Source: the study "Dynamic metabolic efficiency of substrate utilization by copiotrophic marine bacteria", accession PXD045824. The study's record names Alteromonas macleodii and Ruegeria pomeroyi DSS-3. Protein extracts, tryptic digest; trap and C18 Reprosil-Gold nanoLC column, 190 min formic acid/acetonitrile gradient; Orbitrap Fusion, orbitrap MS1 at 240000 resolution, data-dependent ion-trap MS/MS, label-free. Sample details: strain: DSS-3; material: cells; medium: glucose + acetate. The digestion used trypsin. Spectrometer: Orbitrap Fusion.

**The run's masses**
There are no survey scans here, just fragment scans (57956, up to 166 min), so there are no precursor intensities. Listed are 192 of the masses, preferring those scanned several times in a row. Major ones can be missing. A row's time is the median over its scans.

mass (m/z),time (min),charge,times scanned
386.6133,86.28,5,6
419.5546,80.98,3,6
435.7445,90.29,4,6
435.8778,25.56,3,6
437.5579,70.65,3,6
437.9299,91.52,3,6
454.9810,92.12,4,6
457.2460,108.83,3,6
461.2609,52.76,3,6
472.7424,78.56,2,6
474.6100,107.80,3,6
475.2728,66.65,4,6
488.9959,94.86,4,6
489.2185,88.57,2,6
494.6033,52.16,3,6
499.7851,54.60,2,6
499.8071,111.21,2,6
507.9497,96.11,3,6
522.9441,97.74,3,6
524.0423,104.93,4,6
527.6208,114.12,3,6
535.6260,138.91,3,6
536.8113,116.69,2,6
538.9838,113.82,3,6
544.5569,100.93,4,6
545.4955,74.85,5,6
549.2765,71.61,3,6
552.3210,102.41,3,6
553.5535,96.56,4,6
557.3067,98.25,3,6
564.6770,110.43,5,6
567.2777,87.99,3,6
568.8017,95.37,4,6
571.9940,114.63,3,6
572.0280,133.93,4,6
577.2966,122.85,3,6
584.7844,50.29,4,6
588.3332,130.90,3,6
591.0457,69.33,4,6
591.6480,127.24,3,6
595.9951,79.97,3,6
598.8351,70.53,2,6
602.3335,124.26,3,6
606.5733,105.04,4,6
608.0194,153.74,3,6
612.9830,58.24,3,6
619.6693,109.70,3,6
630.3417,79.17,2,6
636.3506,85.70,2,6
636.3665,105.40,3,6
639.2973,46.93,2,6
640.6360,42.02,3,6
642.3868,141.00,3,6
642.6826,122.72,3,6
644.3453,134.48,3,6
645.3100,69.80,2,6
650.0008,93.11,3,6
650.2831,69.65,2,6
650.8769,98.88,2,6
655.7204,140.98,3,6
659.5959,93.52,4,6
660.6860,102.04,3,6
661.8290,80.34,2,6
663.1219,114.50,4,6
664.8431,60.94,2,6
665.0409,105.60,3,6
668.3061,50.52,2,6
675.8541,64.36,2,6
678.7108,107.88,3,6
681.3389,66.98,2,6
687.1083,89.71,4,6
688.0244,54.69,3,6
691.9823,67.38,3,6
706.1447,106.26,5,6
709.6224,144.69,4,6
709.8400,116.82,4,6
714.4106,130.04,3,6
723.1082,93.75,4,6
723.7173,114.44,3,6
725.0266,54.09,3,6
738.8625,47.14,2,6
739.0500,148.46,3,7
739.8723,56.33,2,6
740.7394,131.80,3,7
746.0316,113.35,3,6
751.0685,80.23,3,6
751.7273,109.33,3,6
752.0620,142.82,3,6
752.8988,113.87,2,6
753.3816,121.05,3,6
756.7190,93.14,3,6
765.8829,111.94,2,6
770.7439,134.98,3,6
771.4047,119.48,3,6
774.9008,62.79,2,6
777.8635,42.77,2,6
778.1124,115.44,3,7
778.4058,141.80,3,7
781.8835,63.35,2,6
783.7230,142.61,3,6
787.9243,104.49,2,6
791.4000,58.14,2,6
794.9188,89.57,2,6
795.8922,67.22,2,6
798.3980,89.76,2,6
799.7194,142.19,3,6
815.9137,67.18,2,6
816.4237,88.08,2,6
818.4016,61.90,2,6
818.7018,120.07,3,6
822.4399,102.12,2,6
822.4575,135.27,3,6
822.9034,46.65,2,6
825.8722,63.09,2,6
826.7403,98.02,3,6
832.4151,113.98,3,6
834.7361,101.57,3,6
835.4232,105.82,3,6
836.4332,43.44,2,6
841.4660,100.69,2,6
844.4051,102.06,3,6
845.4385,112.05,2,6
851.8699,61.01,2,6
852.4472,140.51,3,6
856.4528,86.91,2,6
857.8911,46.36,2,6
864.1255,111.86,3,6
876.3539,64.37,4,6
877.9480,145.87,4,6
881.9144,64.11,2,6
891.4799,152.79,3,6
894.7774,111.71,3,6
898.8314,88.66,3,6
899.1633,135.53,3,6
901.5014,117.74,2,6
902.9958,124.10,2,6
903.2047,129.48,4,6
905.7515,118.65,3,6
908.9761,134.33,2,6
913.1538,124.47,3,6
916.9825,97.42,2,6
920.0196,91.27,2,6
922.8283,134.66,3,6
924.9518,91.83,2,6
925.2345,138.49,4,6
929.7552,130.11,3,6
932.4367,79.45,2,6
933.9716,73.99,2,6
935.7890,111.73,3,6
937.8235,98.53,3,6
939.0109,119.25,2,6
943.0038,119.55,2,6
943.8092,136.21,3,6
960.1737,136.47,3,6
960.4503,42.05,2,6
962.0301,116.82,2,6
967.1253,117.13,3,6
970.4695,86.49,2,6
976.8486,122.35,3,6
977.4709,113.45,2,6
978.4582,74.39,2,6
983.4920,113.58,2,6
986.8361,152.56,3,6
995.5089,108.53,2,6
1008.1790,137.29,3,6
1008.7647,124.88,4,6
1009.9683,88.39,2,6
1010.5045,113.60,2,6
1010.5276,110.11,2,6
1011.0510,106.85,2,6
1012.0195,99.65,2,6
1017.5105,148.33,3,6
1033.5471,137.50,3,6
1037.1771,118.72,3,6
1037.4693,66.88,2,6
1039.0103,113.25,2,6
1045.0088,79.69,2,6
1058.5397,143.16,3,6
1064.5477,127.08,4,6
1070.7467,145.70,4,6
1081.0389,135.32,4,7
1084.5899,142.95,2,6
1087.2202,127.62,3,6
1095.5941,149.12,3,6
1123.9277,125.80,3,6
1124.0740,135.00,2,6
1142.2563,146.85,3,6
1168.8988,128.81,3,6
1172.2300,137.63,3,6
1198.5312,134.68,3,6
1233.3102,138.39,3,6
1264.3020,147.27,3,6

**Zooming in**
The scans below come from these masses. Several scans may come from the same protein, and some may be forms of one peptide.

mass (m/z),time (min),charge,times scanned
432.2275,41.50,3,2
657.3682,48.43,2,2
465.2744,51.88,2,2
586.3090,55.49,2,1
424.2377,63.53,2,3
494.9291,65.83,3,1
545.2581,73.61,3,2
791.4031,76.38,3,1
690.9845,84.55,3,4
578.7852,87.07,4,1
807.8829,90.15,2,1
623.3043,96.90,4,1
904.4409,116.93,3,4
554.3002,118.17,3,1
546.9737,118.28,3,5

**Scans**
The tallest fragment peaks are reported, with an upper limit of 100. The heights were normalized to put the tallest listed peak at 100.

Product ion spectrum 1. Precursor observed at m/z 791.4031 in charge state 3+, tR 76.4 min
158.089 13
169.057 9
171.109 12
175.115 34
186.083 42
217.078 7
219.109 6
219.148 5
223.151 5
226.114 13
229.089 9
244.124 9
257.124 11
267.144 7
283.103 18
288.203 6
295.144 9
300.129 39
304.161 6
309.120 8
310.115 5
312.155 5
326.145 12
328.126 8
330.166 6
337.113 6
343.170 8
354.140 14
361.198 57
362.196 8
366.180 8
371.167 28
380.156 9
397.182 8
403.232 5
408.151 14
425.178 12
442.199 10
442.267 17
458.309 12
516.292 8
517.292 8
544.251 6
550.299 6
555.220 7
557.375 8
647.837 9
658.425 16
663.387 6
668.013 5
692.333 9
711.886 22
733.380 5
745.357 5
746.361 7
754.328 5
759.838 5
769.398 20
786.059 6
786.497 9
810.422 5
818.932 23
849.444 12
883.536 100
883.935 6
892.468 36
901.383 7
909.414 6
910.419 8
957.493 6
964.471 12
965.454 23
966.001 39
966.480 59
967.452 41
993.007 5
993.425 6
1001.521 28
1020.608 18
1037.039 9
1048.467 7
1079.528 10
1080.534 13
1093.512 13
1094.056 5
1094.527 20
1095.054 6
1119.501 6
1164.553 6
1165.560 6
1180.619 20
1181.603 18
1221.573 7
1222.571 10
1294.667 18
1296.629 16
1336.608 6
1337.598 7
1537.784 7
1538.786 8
Proposed peptide: ANNAAFFVDKNC[+57.0215]HPQTVAVIR
Conf.: very high, 99%
Protein: Glycine dehydrogenase (decarboxylating) (gcvP, Q5LLG8)
Matched peaks: 257.12 int. NAA; 283.10 b3-NH3; 288.20 y2; 295.14 int. FF; 300.13 b3; 343.17 a4; 354.14 b4-NH3; 366.18 int. AFF; 371.17 b4; 425.18 b5-NH3; 442.27 y8^2; 458.31 y4; 557.38 y5; 647.84 y11^2; 658.43 y6; 711.89 y12^2; 769.40 y13^2; 810.42 y14-NH3^2; 818.93 y14^2; 883.54 y8; 892.47 y15^2; 957.49 y16-NH3^2; 966.00 y16^2; 993.01 y17-NH3^2; 1001.52 y17^2; 1037.04 y18^2; 1094.06 y19^2; 1180.62 y10; 1294.67 y11; 1537.78 y13; 1538.79 y13 isotope
Apparently also in the isolation window: AATDGAEDGELFVER [z=2] - 304.16 y2; 403.23 y3; 550.30 y4; 849.44 y7; 964.47 y8; 1093.51 y9; 1164.55 y10; 1221.57 y11; 1336.61 y12

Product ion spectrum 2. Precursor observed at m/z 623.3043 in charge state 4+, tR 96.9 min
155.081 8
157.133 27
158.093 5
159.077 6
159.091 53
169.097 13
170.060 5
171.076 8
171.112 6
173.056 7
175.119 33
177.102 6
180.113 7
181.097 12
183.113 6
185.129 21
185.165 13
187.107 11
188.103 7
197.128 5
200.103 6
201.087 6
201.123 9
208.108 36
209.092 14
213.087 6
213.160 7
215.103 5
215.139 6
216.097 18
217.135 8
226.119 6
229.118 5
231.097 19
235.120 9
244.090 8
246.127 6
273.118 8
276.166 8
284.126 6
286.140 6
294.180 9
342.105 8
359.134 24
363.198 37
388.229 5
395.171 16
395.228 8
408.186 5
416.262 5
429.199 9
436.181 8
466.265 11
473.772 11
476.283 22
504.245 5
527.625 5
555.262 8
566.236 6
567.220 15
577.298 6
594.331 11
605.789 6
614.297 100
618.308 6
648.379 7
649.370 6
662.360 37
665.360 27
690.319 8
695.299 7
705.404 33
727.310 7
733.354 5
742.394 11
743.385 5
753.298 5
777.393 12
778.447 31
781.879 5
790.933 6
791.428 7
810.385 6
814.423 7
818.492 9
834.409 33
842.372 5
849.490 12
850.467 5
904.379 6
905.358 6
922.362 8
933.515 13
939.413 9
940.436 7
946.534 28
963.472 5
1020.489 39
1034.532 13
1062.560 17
Proposed peptide: none found
Several fragments fit a peptide of similar m/z: NTGYWGDQPALAQATFK [z=3] - 216.10 b2; 273.12 b3; 294.18 y2; 395.23 y3; 436.18 b4; 466.27 y4; 665.36 y6; 778.45 y7; 946.53 y9

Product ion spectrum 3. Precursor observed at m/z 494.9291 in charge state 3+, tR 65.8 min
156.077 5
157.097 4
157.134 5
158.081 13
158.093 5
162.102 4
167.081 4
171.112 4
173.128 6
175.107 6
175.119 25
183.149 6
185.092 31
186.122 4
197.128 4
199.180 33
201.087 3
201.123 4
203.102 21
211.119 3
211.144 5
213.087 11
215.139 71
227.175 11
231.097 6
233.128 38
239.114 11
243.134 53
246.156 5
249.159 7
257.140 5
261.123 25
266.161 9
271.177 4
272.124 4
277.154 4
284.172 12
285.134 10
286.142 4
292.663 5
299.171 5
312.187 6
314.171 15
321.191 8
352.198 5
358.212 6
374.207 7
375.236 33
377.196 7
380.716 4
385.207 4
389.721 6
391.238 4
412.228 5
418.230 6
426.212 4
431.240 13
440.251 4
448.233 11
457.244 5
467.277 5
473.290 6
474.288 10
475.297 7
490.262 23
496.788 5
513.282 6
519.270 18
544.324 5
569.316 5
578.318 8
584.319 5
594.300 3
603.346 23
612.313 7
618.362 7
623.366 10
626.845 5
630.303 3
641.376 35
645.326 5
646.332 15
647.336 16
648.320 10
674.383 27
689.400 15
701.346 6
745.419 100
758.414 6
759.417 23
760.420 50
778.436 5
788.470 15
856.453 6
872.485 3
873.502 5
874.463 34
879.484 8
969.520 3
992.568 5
Proposed peptide: ETPYLTHPIFHK
Conf.: high, 90%
Protein: Glycine dehydrogenase (decarboxylating) (gcvP, Q5LLG8)
Matched peaks: 203.10 a2; 213.09 b2-H2O; 231.10 b2; 266.16 y2-H2O; 284.17 y2; 321.19 y5^2; 389.72 y6^2; 418.23 y10^3; 431.24 y3; 496.79 y8^2; 544.32 y4; 569.32 y9-H2O^2; 578.32 y9^2; 626.85 y10^2; 641.38 y5; 778.44 y6; 879.48 y7; 992.57 y8
Apparently also in the isolation window: GKISEADMEAAMAR [z=3] - 175.12 y1; 186.12 b2; 246.16 y2; 377.20 y3; 448.23 y4; 519.27 y5; 701.35 b7

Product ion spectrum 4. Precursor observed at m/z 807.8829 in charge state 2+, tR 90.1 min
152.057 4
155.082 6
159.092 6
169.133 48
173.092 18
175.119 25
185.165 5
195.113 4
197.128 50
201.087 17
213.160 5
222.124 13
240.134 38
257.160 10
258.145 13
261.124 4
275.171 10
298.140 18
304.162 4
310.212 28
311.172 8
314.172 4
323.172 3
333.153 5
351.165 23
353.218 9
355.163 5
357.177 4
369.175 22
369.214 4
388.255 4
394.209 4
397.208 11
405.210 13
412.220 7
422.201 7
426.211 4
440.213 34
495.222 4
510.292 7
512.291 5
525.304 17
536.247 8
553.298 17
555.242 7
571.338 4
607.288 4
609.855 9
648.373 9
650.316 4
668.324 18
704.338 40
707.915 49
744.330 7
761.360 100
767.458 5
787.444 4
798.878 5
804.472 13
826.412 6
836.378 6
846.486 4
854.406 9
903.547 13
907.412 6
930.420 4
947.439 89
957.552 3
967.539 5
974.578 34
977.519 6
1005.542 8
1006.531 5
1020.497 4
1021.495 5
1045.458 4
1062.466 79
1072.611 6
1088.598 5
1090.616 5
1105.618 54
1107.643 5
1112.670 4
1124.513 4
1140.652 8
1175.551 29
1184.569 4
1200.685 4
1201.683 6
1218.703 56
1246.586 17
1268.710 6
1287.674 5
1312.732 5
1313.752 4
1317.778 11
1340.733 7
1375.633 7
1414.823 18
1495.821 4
Proposed peptide: [-17.0265]-QKEALDWGPAMTER
Conf.: very high, 99%
Protein: Glycine dehydrogenase (decarboxylating) (gcvP, Q5LLG8)
Matched peaks: 155.08 int. GP; 159.09 imm W; 175.12 y1; 222.12 b2-H2O; 240.13 b2; 258.15 int. KE; 304.16 y2; 314.17 int. EAL; 351.17 b3-H2O; 369.18 b3; 405.21 y3; 412.22 a4; 422.20 b4-H2O; 440.21 b4; 525.30 a5; 536.25 y4; 553.30 b5; 607.29 y5; 650.32 b6-H2O; 668.32 b6; 704.34 y6; 744.33 y7-NH3; 761.36 y7; 798.88 prec-H2O^2; 826.41 a7; 854.41 b7; 930.42 y8-NH3; 947.44 y8; 1062.47 y9; 1175.55 y10; 1246.59 y11; 1375.63 y12
Apparently also in the isolation window: AEPVLMAVRPYIQK [z=2] - 201.09 b2; 275.17 y2; 298.14 b3; 388.26 y3; 397.21 b4; 510.29 b5; 648.37 y5; 804.47 y6; 967.54 b9; 974.58 y8; 1105.62 y9; 1218.70 y10; 1317.78 y11; 1340.73 b12; 1414.82 y12

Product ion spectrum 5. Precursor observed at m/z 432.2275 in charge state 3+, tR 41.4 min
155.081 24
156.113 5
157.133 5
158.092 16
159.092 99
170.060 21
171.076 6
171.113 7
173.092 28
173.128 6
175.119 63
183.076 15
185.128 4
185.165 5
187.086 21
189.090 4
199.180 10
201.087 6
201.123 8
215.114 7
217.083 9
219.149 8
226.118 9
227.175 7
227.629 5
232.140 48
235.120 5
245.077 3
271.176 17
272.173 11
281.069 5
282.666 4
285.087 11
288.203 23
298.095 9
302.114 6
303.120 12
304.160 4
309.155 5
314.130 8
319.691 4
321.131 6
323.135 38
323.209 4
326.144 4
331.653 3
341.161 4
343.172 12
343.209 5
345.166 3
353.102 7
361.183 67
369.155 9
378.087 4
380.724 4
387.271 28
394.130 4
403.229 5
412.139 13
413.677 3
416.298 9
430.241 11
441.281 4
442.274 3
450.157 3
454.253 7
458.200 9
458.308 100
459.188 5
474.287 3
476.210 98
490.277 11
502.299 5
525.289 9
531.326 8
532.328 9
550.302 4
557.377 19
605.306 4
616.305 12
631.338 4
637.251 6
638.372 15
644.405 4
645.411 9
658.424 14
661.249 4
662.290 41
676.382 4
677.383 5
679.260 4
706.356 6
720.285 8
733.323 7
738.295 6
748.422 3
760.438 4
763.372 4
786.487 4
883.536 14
Compared with scan 1, the neutral mass is about 1077.53 Da lighter. Recurring here: scan 1's y2, y4, y5, y6, y8 and y8^2.
Proposed peptide: NC[+57.0215]HPQTVAVIR
Conf.: very high, 99%
Protein: Glycine dehydrogenase (decarboxylating) (gcvP, Q5LLG8)
Matched peaks: 158.09 y1-NH3; 175.12 y1; 271.18 y2-NH3; 288.20 y2; 387.27 y3; 394.13 b3-H2O; 412.14 b3; 441.28 y4-NH3; 442.27 y8^2; 458.31 y4; 557.38 y5; 637.25 b5; 658.42 y6; 720.29 b6-H2O; 738.30 b6; 786.49 y7; 883.54 y8
Apparently also in the isolation window: EAWDEGR [z=2] - 201.09 b2; 232.14 y2; 361.18 y3; 476.21 y4; 662.29 y5; 733.32 y6

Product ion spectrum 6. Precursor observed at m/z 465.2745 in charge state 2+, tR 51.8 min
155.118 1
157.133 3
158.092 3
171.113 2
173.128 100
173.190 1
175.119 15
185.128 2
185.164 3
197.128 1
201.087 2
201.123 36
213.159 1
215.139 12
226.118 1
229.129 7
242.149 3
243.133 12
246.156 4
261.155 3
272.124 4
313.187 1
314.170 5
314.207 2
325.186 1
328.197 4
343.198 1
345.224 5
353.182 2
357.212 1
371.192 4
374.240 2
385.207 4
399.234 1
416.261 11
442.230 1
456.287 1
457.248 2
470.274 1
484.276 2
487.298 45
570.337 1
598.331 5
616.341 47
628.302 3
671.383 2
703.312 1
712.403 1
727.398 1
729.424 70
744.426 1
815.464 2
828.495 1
Proposed peptide: TVIEAAVAR
Conf.: very high, 99%
Protein: Glycine dehydrogenase (decarboxylating) (gcvP, Q5LLG8)
Matched peaks: 158.09 y1-NH3; 171.11 int. AV; 173.13 a2; 175.12 y1; 185.16 int. VI-CO; 201.09 int. EA; 201.12 b2; 213.16 int. VI; 215.14 int. IE-CO; 229.13 y2-NH3; 242.15 int. AAV; 243.13 int. IE; 246.16 y2; 272.12 int. EAA; 314.17 int. IEA; 314.21 b3; 328.20 y3-NH3; 345.22 y3; 371.19 int. EAAV; 385.21 int. IEAA; 399.23 y4-NH3; 416.26 y4; 470.27 y5-NH3; 487.30 y5; 598.33 y6-H2O; 616.34 y6; 712.40 y7-NH3; 729.42 y7; 828.50 y8
Apparently also in the isolation window: LAQEILNK [z=2] - 185.13 b2; 261.16 y2; 313.19 b3; 374.24 y3; 442.23 b4; 744.43 y6; 815.46 y7

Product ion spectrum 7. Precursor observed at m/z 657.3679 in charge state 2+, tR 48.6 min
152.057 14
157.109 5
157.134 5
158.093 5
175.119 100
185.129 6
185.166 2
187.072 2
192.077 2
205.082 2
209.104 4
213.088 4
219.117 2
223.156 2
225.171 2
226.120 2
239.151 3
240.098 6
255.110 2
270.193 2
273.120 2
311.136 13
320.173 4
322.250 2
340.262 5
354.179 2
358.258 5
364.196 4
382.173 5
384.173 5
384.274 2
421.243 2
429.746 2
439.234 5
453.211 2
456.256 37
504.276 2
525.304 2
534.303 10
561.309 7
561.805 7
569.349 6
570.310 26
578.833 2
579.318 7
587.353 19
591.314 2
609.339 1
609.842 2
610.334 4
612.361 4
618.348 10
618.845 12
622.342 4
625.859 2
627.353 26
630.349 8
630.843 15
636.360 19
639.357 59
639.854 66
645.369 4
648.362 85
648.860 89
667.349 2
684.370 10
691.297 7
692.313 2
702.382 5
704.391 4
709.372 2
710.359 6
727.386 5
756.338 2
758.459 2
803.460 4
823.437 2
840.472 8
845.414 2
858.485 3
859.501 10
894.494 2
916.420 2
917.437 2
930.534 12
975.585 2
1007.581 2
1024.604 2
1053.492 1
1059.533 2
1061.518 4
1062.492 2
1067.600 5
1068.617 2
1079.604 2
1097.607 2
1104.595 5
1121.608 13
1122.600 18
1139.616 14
Proposed peptide: RLADRDLALDR
Conf.: very high, 99%
Protein: Glycine dehydrogenase (decarboxylating) (gcvP, Q5LLG8)
Matched peaks: 157.11 y1-H2O; 157.13 int. LA-CO; 158.09 y1-NH3; 175.12 y1; 185.13 int. LA; 187.07 int. AD; 270.19 b2; 273.12 y2-NH3; 364.20 b6^2; 429.75 y7^2; 439.23 b4-NH3; 456.26 b4; 561.31 b10-H2O^2; 561.81 b10-NH3^2; 569.35 y5-H2O; 570.31 b10^2; 579.32 y10^2; 587.35 y5; 612.36 b5; 648.36 prec-H2O^2; 648.86 prec-NH3^2; 684.37 y6-H2O; 702.38 y6; 709.37 b6-H2O; 710.36 b6-NH3; 727.39 b6; 823.44 b7-NH3; 840.47 b7; 858.49 y7; 894.49 b8-NH3; 1007.58 b9-NH3; 1024.60 b9; 1121.61 b10-H2O; 1122.60 b10-NH3; 1139.62 b10

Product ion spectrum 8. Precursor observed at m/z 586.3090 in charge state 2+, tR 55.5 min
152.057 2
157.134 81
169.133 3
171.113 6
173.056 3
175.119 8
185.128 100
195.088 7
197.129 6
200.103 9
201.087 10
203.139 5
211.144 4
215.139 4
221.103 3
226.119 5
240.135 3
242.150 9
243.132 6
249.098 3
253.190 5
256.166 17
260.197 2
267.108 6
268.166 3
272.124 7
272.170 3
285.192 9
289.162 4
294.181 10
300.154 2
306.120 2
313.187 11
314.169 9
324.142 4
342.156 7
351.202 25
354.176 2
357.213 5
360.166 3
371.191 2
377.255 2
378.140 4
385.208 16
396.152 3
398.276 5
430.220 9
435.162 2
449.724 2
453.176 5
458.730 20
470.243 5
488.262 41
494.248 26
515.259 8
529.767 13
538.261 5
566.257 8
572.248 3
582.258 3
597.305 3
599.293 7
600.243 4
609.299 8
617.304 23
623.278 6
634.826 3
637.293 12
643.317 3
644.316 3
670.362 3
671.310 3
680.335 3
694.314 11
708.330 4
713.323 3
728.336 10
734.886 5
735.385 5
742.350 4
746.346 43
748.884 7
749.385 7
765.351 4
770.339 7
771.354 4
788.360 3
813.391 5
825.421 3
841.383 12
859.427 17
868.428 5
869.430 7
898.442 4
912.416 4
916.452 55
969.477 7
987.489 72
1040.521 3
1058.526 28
Proposed peptide: LAAGLEEHGFK
Conf.: very high, 99%
Protein: Glycine dehydrogenase (decarboxylating) (gcvP, Q5LLG8)
Matched peaks: 157.13 a2; 171.11 int. GL; 185.13 b2; 195.09 int. HG; 200.10 int. AAG; 215.14 int. LE-CO; 242.15 int. AGL; 243.13 int. LE; 249.10 int. EH-H2O; 256.17 b3; 267.11 int. EH; 285.19 a4; 294.18 y2; 300.15 int. GLE; 313.19 b4; 342.16 int. HGF; 351.20 y3; 371.19 int. AGLE; 378.14 int. EEH-H2O; 396.15 int. EEH; 430.22 y7^2; 449.72 y8-H2O^2; 453.18 int. EEHG; 458.73 y8^2; 488.26 y4; 494.25 y9^2; 529.77 y10^2; 599.29 y5-H2O; 617.30 y5; 728.34 y6-H2O; 746.35 y6; 859.43 y7; 898.44 y8-H2O; 916.45 y8; 969.48 y9-H2O; 987.49 y9; 1040.52 y10-H2O; 1058.53 y10

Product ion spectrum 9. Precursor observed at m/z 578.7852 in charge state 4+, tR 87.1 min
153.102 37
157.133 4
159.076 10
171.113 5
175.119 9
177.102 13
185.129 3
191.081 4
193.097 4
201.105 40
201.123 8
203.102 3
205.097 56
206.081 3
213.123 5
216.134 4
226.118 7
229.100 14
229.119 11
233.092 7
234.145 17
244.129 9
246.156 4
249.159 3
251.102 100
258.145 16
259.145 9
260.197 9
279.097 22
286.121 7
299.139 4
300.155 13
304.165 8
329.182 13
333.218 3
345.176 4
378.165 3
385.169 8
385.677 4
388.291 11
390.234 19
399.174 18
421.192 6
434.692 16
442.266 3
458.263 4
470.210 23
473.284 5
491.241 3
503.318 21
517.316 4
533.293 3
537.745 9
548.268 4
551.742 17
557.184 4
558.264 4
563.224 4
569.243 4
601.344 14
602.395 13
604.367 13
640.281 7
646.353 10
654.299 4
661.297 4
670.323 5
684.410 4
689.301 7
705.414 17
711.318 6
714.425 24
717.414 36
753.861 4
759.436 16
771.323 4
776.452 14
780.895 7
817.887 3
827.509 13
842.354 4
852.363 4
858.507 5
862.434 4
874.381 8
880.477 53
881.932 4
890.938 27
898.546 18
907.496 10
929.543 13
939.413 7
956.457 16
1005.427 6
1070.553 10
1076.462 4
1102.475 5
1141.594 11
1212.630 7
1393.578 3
Proposed peptide: FGVPMGYGGPHAAYMATTDKLK
Conf.: very high, 99%
Protein: Glycine dehydrogenase (decarboxylating) (gcvP, Q5LLG8)
Matched peaks: 177.10 a2; 205.10 b2; 260.20 y2; 286.12 int. PMG; 304.17 b3; 345.18 int. TDK; 388.29 y3; 458.26 int. TDKL; 503.32 y4; 563.22 int. PMGYGG; 604.37 y5; 670.32 y19^3; 705.41 y6; 776.45 y7; 780.90 y15^2; 862.43 y16^2; 881.93 y17-H2O^2; 890.94 y17^2; 907.50 y8; 956.46 y18^2; 1070.55 y9; 1141.59 y10; 1212.63 y11

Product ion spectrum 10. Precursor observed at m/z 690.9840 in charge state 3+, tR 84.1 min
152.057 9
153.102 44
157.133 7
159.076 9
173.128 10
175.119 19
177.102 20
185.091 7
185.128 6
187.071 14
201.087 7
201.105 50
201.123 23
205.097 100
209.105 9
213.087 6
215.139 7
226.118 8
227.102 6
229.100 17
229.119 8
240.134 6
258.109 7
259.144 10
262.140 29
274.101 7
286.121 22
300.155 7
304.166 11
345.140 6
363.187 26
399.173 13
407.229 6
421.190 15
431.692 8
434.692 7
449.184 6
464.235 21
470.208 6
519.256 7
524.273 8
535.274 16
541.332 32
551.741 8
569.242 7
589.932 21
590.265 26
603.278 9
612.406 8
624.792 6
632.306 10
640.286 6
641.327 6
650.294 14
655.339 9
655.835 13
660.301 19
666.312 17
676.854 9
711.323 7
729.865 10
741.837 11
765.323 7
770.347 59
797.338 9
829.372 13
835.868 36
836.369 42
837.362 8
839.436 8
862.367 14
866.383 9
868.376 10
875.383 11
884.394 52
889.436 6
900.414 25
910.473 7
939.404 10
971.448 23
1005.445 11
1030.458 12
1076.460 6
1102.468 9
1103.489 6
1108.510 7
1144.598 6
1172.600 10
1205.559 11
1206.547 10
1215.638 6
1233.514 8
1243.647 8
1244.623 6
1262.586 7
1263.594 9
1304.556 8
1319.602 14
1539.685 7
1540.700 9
Against scan 9, this peptide measures about 241.18 Da lighter. Recurring here: that scan's b2 and b3. Shifted by that mass: that scan's y4 to 262.14 (y2 here), y5 to 363.19 (y3 here), y6 to 464.24 (y4 here), y7 to 535.27 (y5 here), y8 to 666.31 (y6 here).
Proposed peptide: FGVPMGYGGPHAAYMATTDK
Conf.: very high, 99%
Protein: Glycine dehydrogenase (decarboxylating) (gcvP, Q5LLG8)
Matched peaks: 177.10 a2; 205.10 b2; 262.14 y2; 286.12 int. PMG; 304.17 b3; 363.19 y3; 449.18 int. PMGY; 464.24 y4; 535.27 y5; 589.93 y17^3; 590.27 y17^3 isotope; 603.28 y11^2; 660.30 y13^2; 666.31 y6; 741.84 y14^2; 770.35 y15^2; 829.37 y7; 835.87 y16^2; 836.37 y16^2 isotope; 866.38 b9; 875.38 y17-H2O^2; 884.39 y17^2; 900.41 y8; 971.45 y9; 1108.51 y10; 1205.56 y11; 1262.59 y12; 1263.59 y12 isotope; 1319.60 y13; 1539.69 y15; 1540.70 y15 isotope

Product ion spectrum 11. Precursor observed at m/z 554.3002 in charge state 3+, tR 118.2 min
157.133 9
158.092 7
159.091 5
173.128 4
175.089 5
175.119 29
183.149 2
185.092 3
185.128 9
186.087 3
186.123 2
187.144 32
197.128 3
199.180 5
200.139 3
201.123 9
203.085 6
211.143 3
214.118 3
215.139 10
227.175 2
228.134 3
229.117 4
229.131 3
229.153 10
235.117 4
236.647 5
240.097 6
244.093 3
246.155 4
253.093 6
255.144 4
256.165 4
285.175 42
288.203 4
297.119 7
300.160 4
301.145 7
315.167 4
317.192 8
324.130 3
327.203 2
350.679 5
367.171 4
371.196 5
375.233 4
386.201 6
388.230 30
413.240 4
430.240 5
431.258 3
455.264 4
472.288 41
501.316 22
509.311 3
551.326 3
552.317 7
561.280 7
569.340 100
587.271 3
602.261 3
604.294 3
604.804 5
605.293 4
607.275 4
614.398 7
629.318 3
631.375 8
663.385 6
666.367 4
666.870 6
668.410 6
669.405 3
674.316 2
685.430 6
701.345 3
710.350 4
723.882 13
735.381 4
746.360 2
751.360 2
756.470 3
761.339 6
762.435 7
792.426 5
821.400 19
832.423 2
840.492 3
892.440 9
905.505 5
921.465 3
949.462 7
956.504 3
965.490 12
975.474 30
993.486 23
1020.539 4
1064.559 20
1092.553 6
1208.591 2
Proposed peptide: TLDQLIDATVPPSIR plus a sodium ion in place of a proton (+21.982 Da), site not determined
Conf.: high, 90%
Protein: Glycine dehydrogenase (decarboxylating) (gcvP, Q5LLG8)
Matched peaks: 158.09 y1-NH3; 173.13 int. TV-CO; 175.12 y1; 185.09 int. PS; 187.14 a2; 197.13 b2-H2O; 199.18 int. LI-CO; 201.12 int. TV; 215.14 b2; 227.18 int. LI; 228.13 y4-NH3^2; 229.12 int. LD; 236.65 y4^2; 244.09 int. DQ; 285.18 y5^2; 288.20 y2; 375.23 y3; 455.26 y4-NH3; 472.29 y4; 551.33 y5-H2O; 552.32 y5-NH3; 569.34 y5; 666.37 y12^2; 666.87 y12^2 isotope; 668.41 y6; 723.88 y13^2; 821.40 b7; 840.49 y8; 892.44 b8; 965.49 a9; 975.47 b9-H2O; 993.49 b9; 1064.56 a10; 1092.55 b10

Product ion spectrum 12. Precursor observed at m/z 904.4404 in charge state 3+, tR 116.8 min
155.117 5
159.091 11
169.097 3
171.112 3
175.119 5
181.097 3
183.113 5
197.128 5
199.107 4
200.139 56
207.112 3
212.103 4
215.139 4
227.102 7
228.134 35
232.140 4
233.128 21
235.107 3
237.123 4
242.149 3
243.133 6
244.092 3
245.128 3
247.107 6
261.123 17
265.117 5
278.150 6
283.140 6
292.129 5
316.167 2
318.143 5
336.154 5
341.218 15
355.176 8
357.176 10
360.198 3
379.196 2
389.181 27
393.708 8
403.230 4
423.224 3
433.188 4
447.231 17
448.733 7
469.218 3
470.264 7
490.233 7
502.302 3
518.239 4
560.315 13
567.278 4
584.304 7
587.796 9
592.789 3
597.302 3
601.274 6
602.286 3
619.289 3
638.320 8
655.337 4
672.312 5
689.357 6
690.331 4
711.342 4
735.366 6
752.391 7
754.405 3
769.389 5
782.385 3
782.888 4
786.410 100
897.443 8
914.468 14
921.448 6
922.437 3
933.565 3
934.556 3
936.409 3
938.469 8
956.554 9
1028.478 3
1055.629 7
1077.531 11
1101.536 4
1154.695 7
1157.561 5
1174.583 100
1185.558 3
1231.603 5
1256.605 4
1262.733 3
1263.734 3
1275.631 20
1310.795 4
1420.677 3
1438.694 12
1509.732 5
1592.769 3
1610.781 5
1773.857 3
Proposed peptide: NILENPAWYTAYTPYQPEISQGR
Conf.: very high, 99%
Protein: Glycine dehydrogenase (decarboxylating) (gcvP, Q5LLG8)
Matched peaks: 159.09 imm W; 169.10 int. PA; 171.11 int. TP-CO; 175.12 y1; 181.10 int. TP-H2O; 199.11 int. TP; 200.14 a2; 207.11 int. AY-CO; 212.10 int. NP; 215.14 int. LE-CO; 227.10 int. PE; 228.13 b2; 232.14 y2; 233.13 int. PY-CO; 235.11 int. AY; 237.12 int. YT-CO; 243.13 int. LE; 244.09 int. EN; 247.11 int. YT-H2O; 261.12 int. PY; 265.12 int. YT; 283.14 int. NPA; 292.13 int. YQ; 318.14 int. YTA-H2O; 336.15 int. YTA; 341.22 b3; 355.18 int. PAW; 357.18 int. LEN; 360.20 y3; 389.18 int. PYQ; 393.71 y7^2; 447.23 y4; 448.73 y8-H2O^2; 469.22 int. NPAW; 470.26 b4; 490.23 int. TPYQ; 518.24 int. PAWY; 560.32 y5; 567.28 b5-NH3; 584.30 b5; 587.80 y10^2; 619.29 int. PAWYT; 638.32 y11^2; 689.36 y6; 711.34 y12-NH3^2; 735.37 b7-NH3; 752.39 b7; 769.39 y7-NH3; 786.41 y7; 897.44 y8-NH3; 914.47 y8; 921.45 b8-NH3; 938.47 b8; 1077.53 y9; 1101.54 b9; 1157.56 y10-NH3; 1174.58 y10; 1185.56 b10-NH3; 1275.63 y11; 1420.68 y12-H2O; 1438.69 y12; 1509.73 y13; 1592.77 y14-H2O; 1610.78 y14; 1773.86 y15

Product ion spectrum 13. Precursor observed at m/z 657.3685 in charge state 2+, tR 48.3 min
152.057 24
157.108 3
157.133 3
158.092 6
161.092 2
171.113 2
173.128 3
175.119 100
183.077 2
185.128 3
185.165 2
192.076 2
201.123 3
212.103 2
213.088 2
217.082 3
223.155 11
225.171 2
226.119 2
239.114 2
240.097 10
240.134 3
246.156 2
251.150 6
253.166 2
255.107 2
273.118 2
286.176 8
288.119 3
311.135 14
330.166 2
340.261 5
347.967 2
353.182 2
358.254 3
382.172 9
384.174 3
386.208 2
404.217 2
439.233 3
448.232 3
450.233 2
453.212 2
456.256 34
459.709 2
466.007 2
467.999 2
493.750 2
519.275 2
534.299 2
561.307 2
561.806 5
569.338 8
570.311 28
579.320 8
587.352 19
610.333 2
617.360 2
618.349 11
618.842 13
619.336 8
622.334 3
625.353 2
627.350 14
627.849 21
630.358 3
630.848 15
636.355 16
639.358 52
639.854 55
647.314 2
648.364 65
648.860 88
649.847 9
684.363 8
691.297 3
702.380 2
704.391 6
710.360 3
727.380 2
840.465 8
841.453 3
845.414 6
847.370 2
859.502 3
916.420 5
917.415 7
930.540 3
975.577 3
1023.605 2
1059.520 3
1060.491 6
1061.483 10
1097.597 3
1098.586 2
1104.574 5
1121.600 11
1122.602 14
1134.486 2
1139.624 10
The same precursor as scan 7 and at about the same time. Shared peaks include that scan's b6, b7, b10, b10^2, y1, y5, y6 and y10^2.
Proposed peptide: RLADRDLALDR
Conf.: very high, 99%
Protein: Glycine dehydrogenase (decarboxylating) (gcvP, Q5LLG8)
Matched peaks: 157.11 y1-H2O; 157.13 int. LA-CO; 158.09 y1-NH3; 175.12 y1; 185.13 int. LA; 253.17 b2-NH3; 273.12 y2-NH3; 386.21 y3-NH3; 439.23 b4-NH3; 456.26 b4; 561.31 b10-H2O^2; 561.81 b10-NH3^2; 569.34 y5-H2O; 570.31 b10^2; 579.32 y10^2; 587.35 y5; 648.36 prec-H2O^2; 648.86 prec-NH3^2; 684.36 y6-H2O; 702.38 y6; 710.36 b6-NH3; 727.38 b6; 840.47 b7; 841.45 y7-NH3; 1121.60 b10-H2O; 1122.60 b10-NH3; 1139.62 b10

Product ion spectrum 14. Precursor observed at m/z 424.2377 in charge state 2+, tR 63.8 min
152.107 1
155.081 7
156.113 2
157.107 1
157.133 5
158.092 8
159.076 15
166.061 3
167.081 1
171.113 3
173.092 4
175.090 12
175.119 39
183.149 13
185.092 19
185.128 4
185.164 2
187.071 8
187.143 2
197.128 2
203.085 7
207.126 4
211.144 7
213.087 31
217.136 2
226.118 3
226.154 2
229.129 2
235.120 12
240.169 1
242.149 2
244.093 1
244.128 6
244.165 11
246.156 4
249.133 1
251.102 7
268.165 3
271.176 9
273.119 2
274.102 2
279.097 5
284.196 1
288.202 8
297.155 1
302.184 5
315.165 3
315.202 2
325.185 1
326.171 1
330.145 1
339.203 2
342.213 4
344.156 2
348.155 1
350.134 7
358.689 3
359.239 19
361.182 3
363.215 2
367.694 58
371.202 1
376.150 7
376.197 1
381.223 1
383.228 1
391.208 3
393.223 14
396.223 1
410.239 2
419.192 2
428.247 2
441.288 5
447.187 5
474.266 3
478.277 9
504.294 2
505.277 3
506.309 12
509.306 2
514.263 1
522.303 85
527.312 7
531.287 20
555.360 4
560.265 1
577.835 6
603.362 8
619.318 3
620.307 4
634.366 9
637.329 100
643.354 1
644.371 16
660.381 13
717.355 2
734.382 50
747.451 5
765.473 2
Proposed peptide: LPDYALR
Conf.: very high, 99%
Protein: Glycine dehydrogenase (decarboxylating) (gcvP, Q5LLG8)
Matched peaks: 157.11 y1-H2O; 157.13 int. AL-CO; 158.09 y1-NH3; 175.12 y1; 183.15 a2; 185.09 int. PD-CO; 185.13 int. AL; 211.14 b2; 213.09 int. PD; 251.10 int. DY-CO; 271.18 y2-NH3; 279.10 int. DY; 288.20 y2; 326.17 b3; 342.21 y3-NH3; 350.13 int. DYA; 358.69 y6-H2O^2; 359.24 y3; 367.69 y6^2; 376.15 int. PDY; 447.19 int. PDYA; 504.29 y4-H2O; 505.28 y4-NH3; 522.30 y4; 560.27 b5; 619.32 y5-H2O; 620.31 y5-NH3; 637.33 y5; 717.36 y6-NH3; 734.38 y6

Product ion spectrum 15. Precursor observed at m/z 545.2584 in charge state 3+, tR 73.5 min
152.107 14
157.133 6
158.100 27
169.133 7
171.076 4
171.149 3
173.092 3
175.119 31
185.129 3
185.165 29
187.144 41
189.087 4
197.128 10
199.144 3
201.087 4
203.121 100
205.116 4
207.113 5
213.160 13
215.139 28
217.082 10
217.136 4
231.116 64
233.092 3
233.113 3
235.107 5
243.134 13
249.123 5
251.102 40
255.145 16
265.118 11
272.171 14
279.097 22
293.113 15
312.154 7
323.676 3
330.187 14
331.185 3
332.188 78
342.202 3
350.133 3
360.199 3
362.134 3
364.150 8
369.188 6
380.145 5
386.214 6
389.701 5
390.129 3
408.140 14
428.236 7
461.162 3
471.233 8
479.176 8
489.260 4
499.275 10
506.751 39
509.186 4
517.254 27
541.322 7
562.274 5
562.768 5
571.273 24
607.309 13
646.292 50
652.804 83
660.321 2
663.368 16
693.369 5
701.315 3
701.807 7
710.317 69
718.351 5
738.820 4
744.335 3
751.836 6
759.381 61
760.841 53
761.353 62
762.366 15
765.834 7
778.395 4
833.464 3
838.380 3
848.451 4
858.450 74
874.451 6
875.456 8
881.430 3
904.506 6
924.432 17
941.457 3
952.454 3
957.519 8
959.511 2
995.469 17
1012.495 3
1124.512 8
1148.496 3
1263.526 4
Proposed peptide: LTDYEAYDFANRR
Conf.: very high, 99%
Protein: Glycine dehydrogenase (decarboxylating) (gcvP, Q5LLG8)
Matched peaks: 175.12 y1; 187.14 a2; 197.13 b2-H2O; 215.14 b2; 312.15 b3-H2O; 323.68 y5-NH3^2; 332.19 y5^2; 350.13 int. AYD; 362.13 int. TDY-H2O; 364.15 int. YEA; 380.15 int. TDY; 389.70 y6^2; 390.13 int. DYE-H2O; 408.14 int. DYE; 428.24 y3-NH3; 471.23 y7^2; 479.18 int. DYEA; 489.26 int. FANR; 499.28 y4-NH3; 506.75 y8^2; 509.19 int. TDYE; 571.27 y9^2; 652.80 y10^2; 663.37 y5; 701.32 y11-H2O^2; 701.81 y11-NH3^2; 710.32 y11^2; 751.84 y12-H2O^2; 760.84 y12^2; 778.40 y6; 924.43 y7-NH3; 941.46 y7; 995.47 y8-NH3; 1012.50 y8; 1124.51 y9-NH3

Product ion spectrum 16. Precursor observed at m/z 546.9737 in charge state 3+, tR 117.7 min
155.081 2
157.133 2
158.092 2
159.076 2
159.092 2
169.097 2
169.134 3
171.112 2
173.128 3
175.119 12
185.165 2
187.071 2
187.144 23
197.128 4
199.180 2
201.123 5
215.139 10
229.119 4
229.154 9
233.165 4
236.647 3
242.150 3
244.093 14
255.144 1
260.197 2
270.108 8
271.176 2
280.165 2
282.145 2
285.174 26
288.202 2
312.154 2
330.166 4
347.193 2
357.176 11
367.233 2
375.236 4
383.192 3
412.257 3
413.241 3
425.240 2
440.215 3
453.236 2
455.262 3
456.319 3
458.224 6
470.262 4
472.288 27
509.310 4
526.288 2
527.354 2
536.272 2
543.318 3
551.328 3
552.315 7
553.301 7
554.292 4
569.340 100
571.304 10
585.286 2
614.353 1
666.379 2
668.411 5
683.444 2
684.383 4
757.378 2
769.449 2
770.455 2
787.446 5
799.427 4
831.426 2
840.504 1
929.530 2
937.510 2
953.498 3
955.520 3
Compared with scan 11, the neutral mass is about 21.98 Da lighter. Shared peaks include scan 11's y1, y2, y3, y4, y4^2, y5, y5^2 and y6. Moved by the same mass: that scan's b7 to 799.43.
Proposed peptide: TLDQLIDATVPPSIR
Conf.: very high, 99%
Protein: Glycine dehydrogenase (decarboxylating) (gcvP, Q5LLG8)
Matched peaks: 158.09 y1-NH3; 159.08 int. DA-CO; 173.13 int. TV-CO; 175.12 y1; 187.07 int. DA; 187.14 a2; 197.13 b2-H2O; 201.12 int. TV; 215.14 b2; 229.12 int. LD; 236.65 y4^2; 242.15 int. QL; 244.09 int. DQ; 271.18 y2-NH3; 282.15 int. PPS; 285.17 y5^2; 288.20 y2; 312.15 b3-H2O; 330.17 b3; 357.18 int. LDQ; 375.24 y3; 413.24 int. LIDA; 440.22 b4-H2O; 455.26 y4-NH3; 458.22 b4; 470.26 int. LDQL; 472.29 y4; 526.29 y10-NH3^2; 543.32 a5; 551.33 y5-H2O; 552.32 y5-NH3; 553.30 b5-H2O; 569.34 y5; 571.30 b5; 666.38 b6-H2O; 668.41 y6; 769.45 y7; 799.43 b7; 937.51 y9-H2O; 953.50 b9-H2O; 955.52 y9

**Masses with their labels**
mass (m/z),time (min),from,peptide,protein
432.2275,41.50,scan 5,NC[+57.0215]HPQTVAVIR,gcvP
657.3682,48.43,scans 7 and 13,RLADRDLALDR,gcvP
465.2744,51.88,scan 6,TVIEAAVAR,gcvP
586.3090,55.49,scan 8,LAAGLEEHGFK,gcvP
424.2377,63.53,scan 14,LPDYALR,gcvP
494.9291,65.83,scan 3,ETPYLTHPIFHK,gcvP
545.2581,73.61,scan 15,LTDYEAYDFANRR,gcvP
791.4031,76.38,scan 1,ANNAAFFVDKNC[+57.0215]HPQTVAVIR,gcvP
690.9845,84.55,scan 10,FGVPMGYGGPHAAYMATTDK,gcvP
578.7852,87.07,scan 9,FGVPMGYGGPHAAYMATTDKLK,gcvP
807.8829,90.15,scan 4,[-17.0265]-QKEALDWGPAMTER,gcvP
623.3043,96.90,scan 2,unknown,-
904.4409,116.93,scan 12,NILENPAWYTAYTPYQPEISQGR,gcvP
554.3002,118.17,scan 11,TLDQLIDATVPPSIR with a sodium ion in place of a proton (+21.982 Da); the site is not settled,gcvP
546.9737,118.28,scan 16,TLDQLIDATVPPSIR,gcvP

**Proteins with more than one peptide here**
- Scans 1, 3, 4, 5, 6, 7, 8, 9, 10, 11, 12, 13, 14, 15 and 16: 13 peptides of Glycine dehydrogenase (decarboxylating) (gcvP, Q5LLG8). These scans cover residues 5-17, 37-65, 101-123, 169-189, 273-294, 371-381, 401-409, 457-475 and 488-498 of its 952 residues.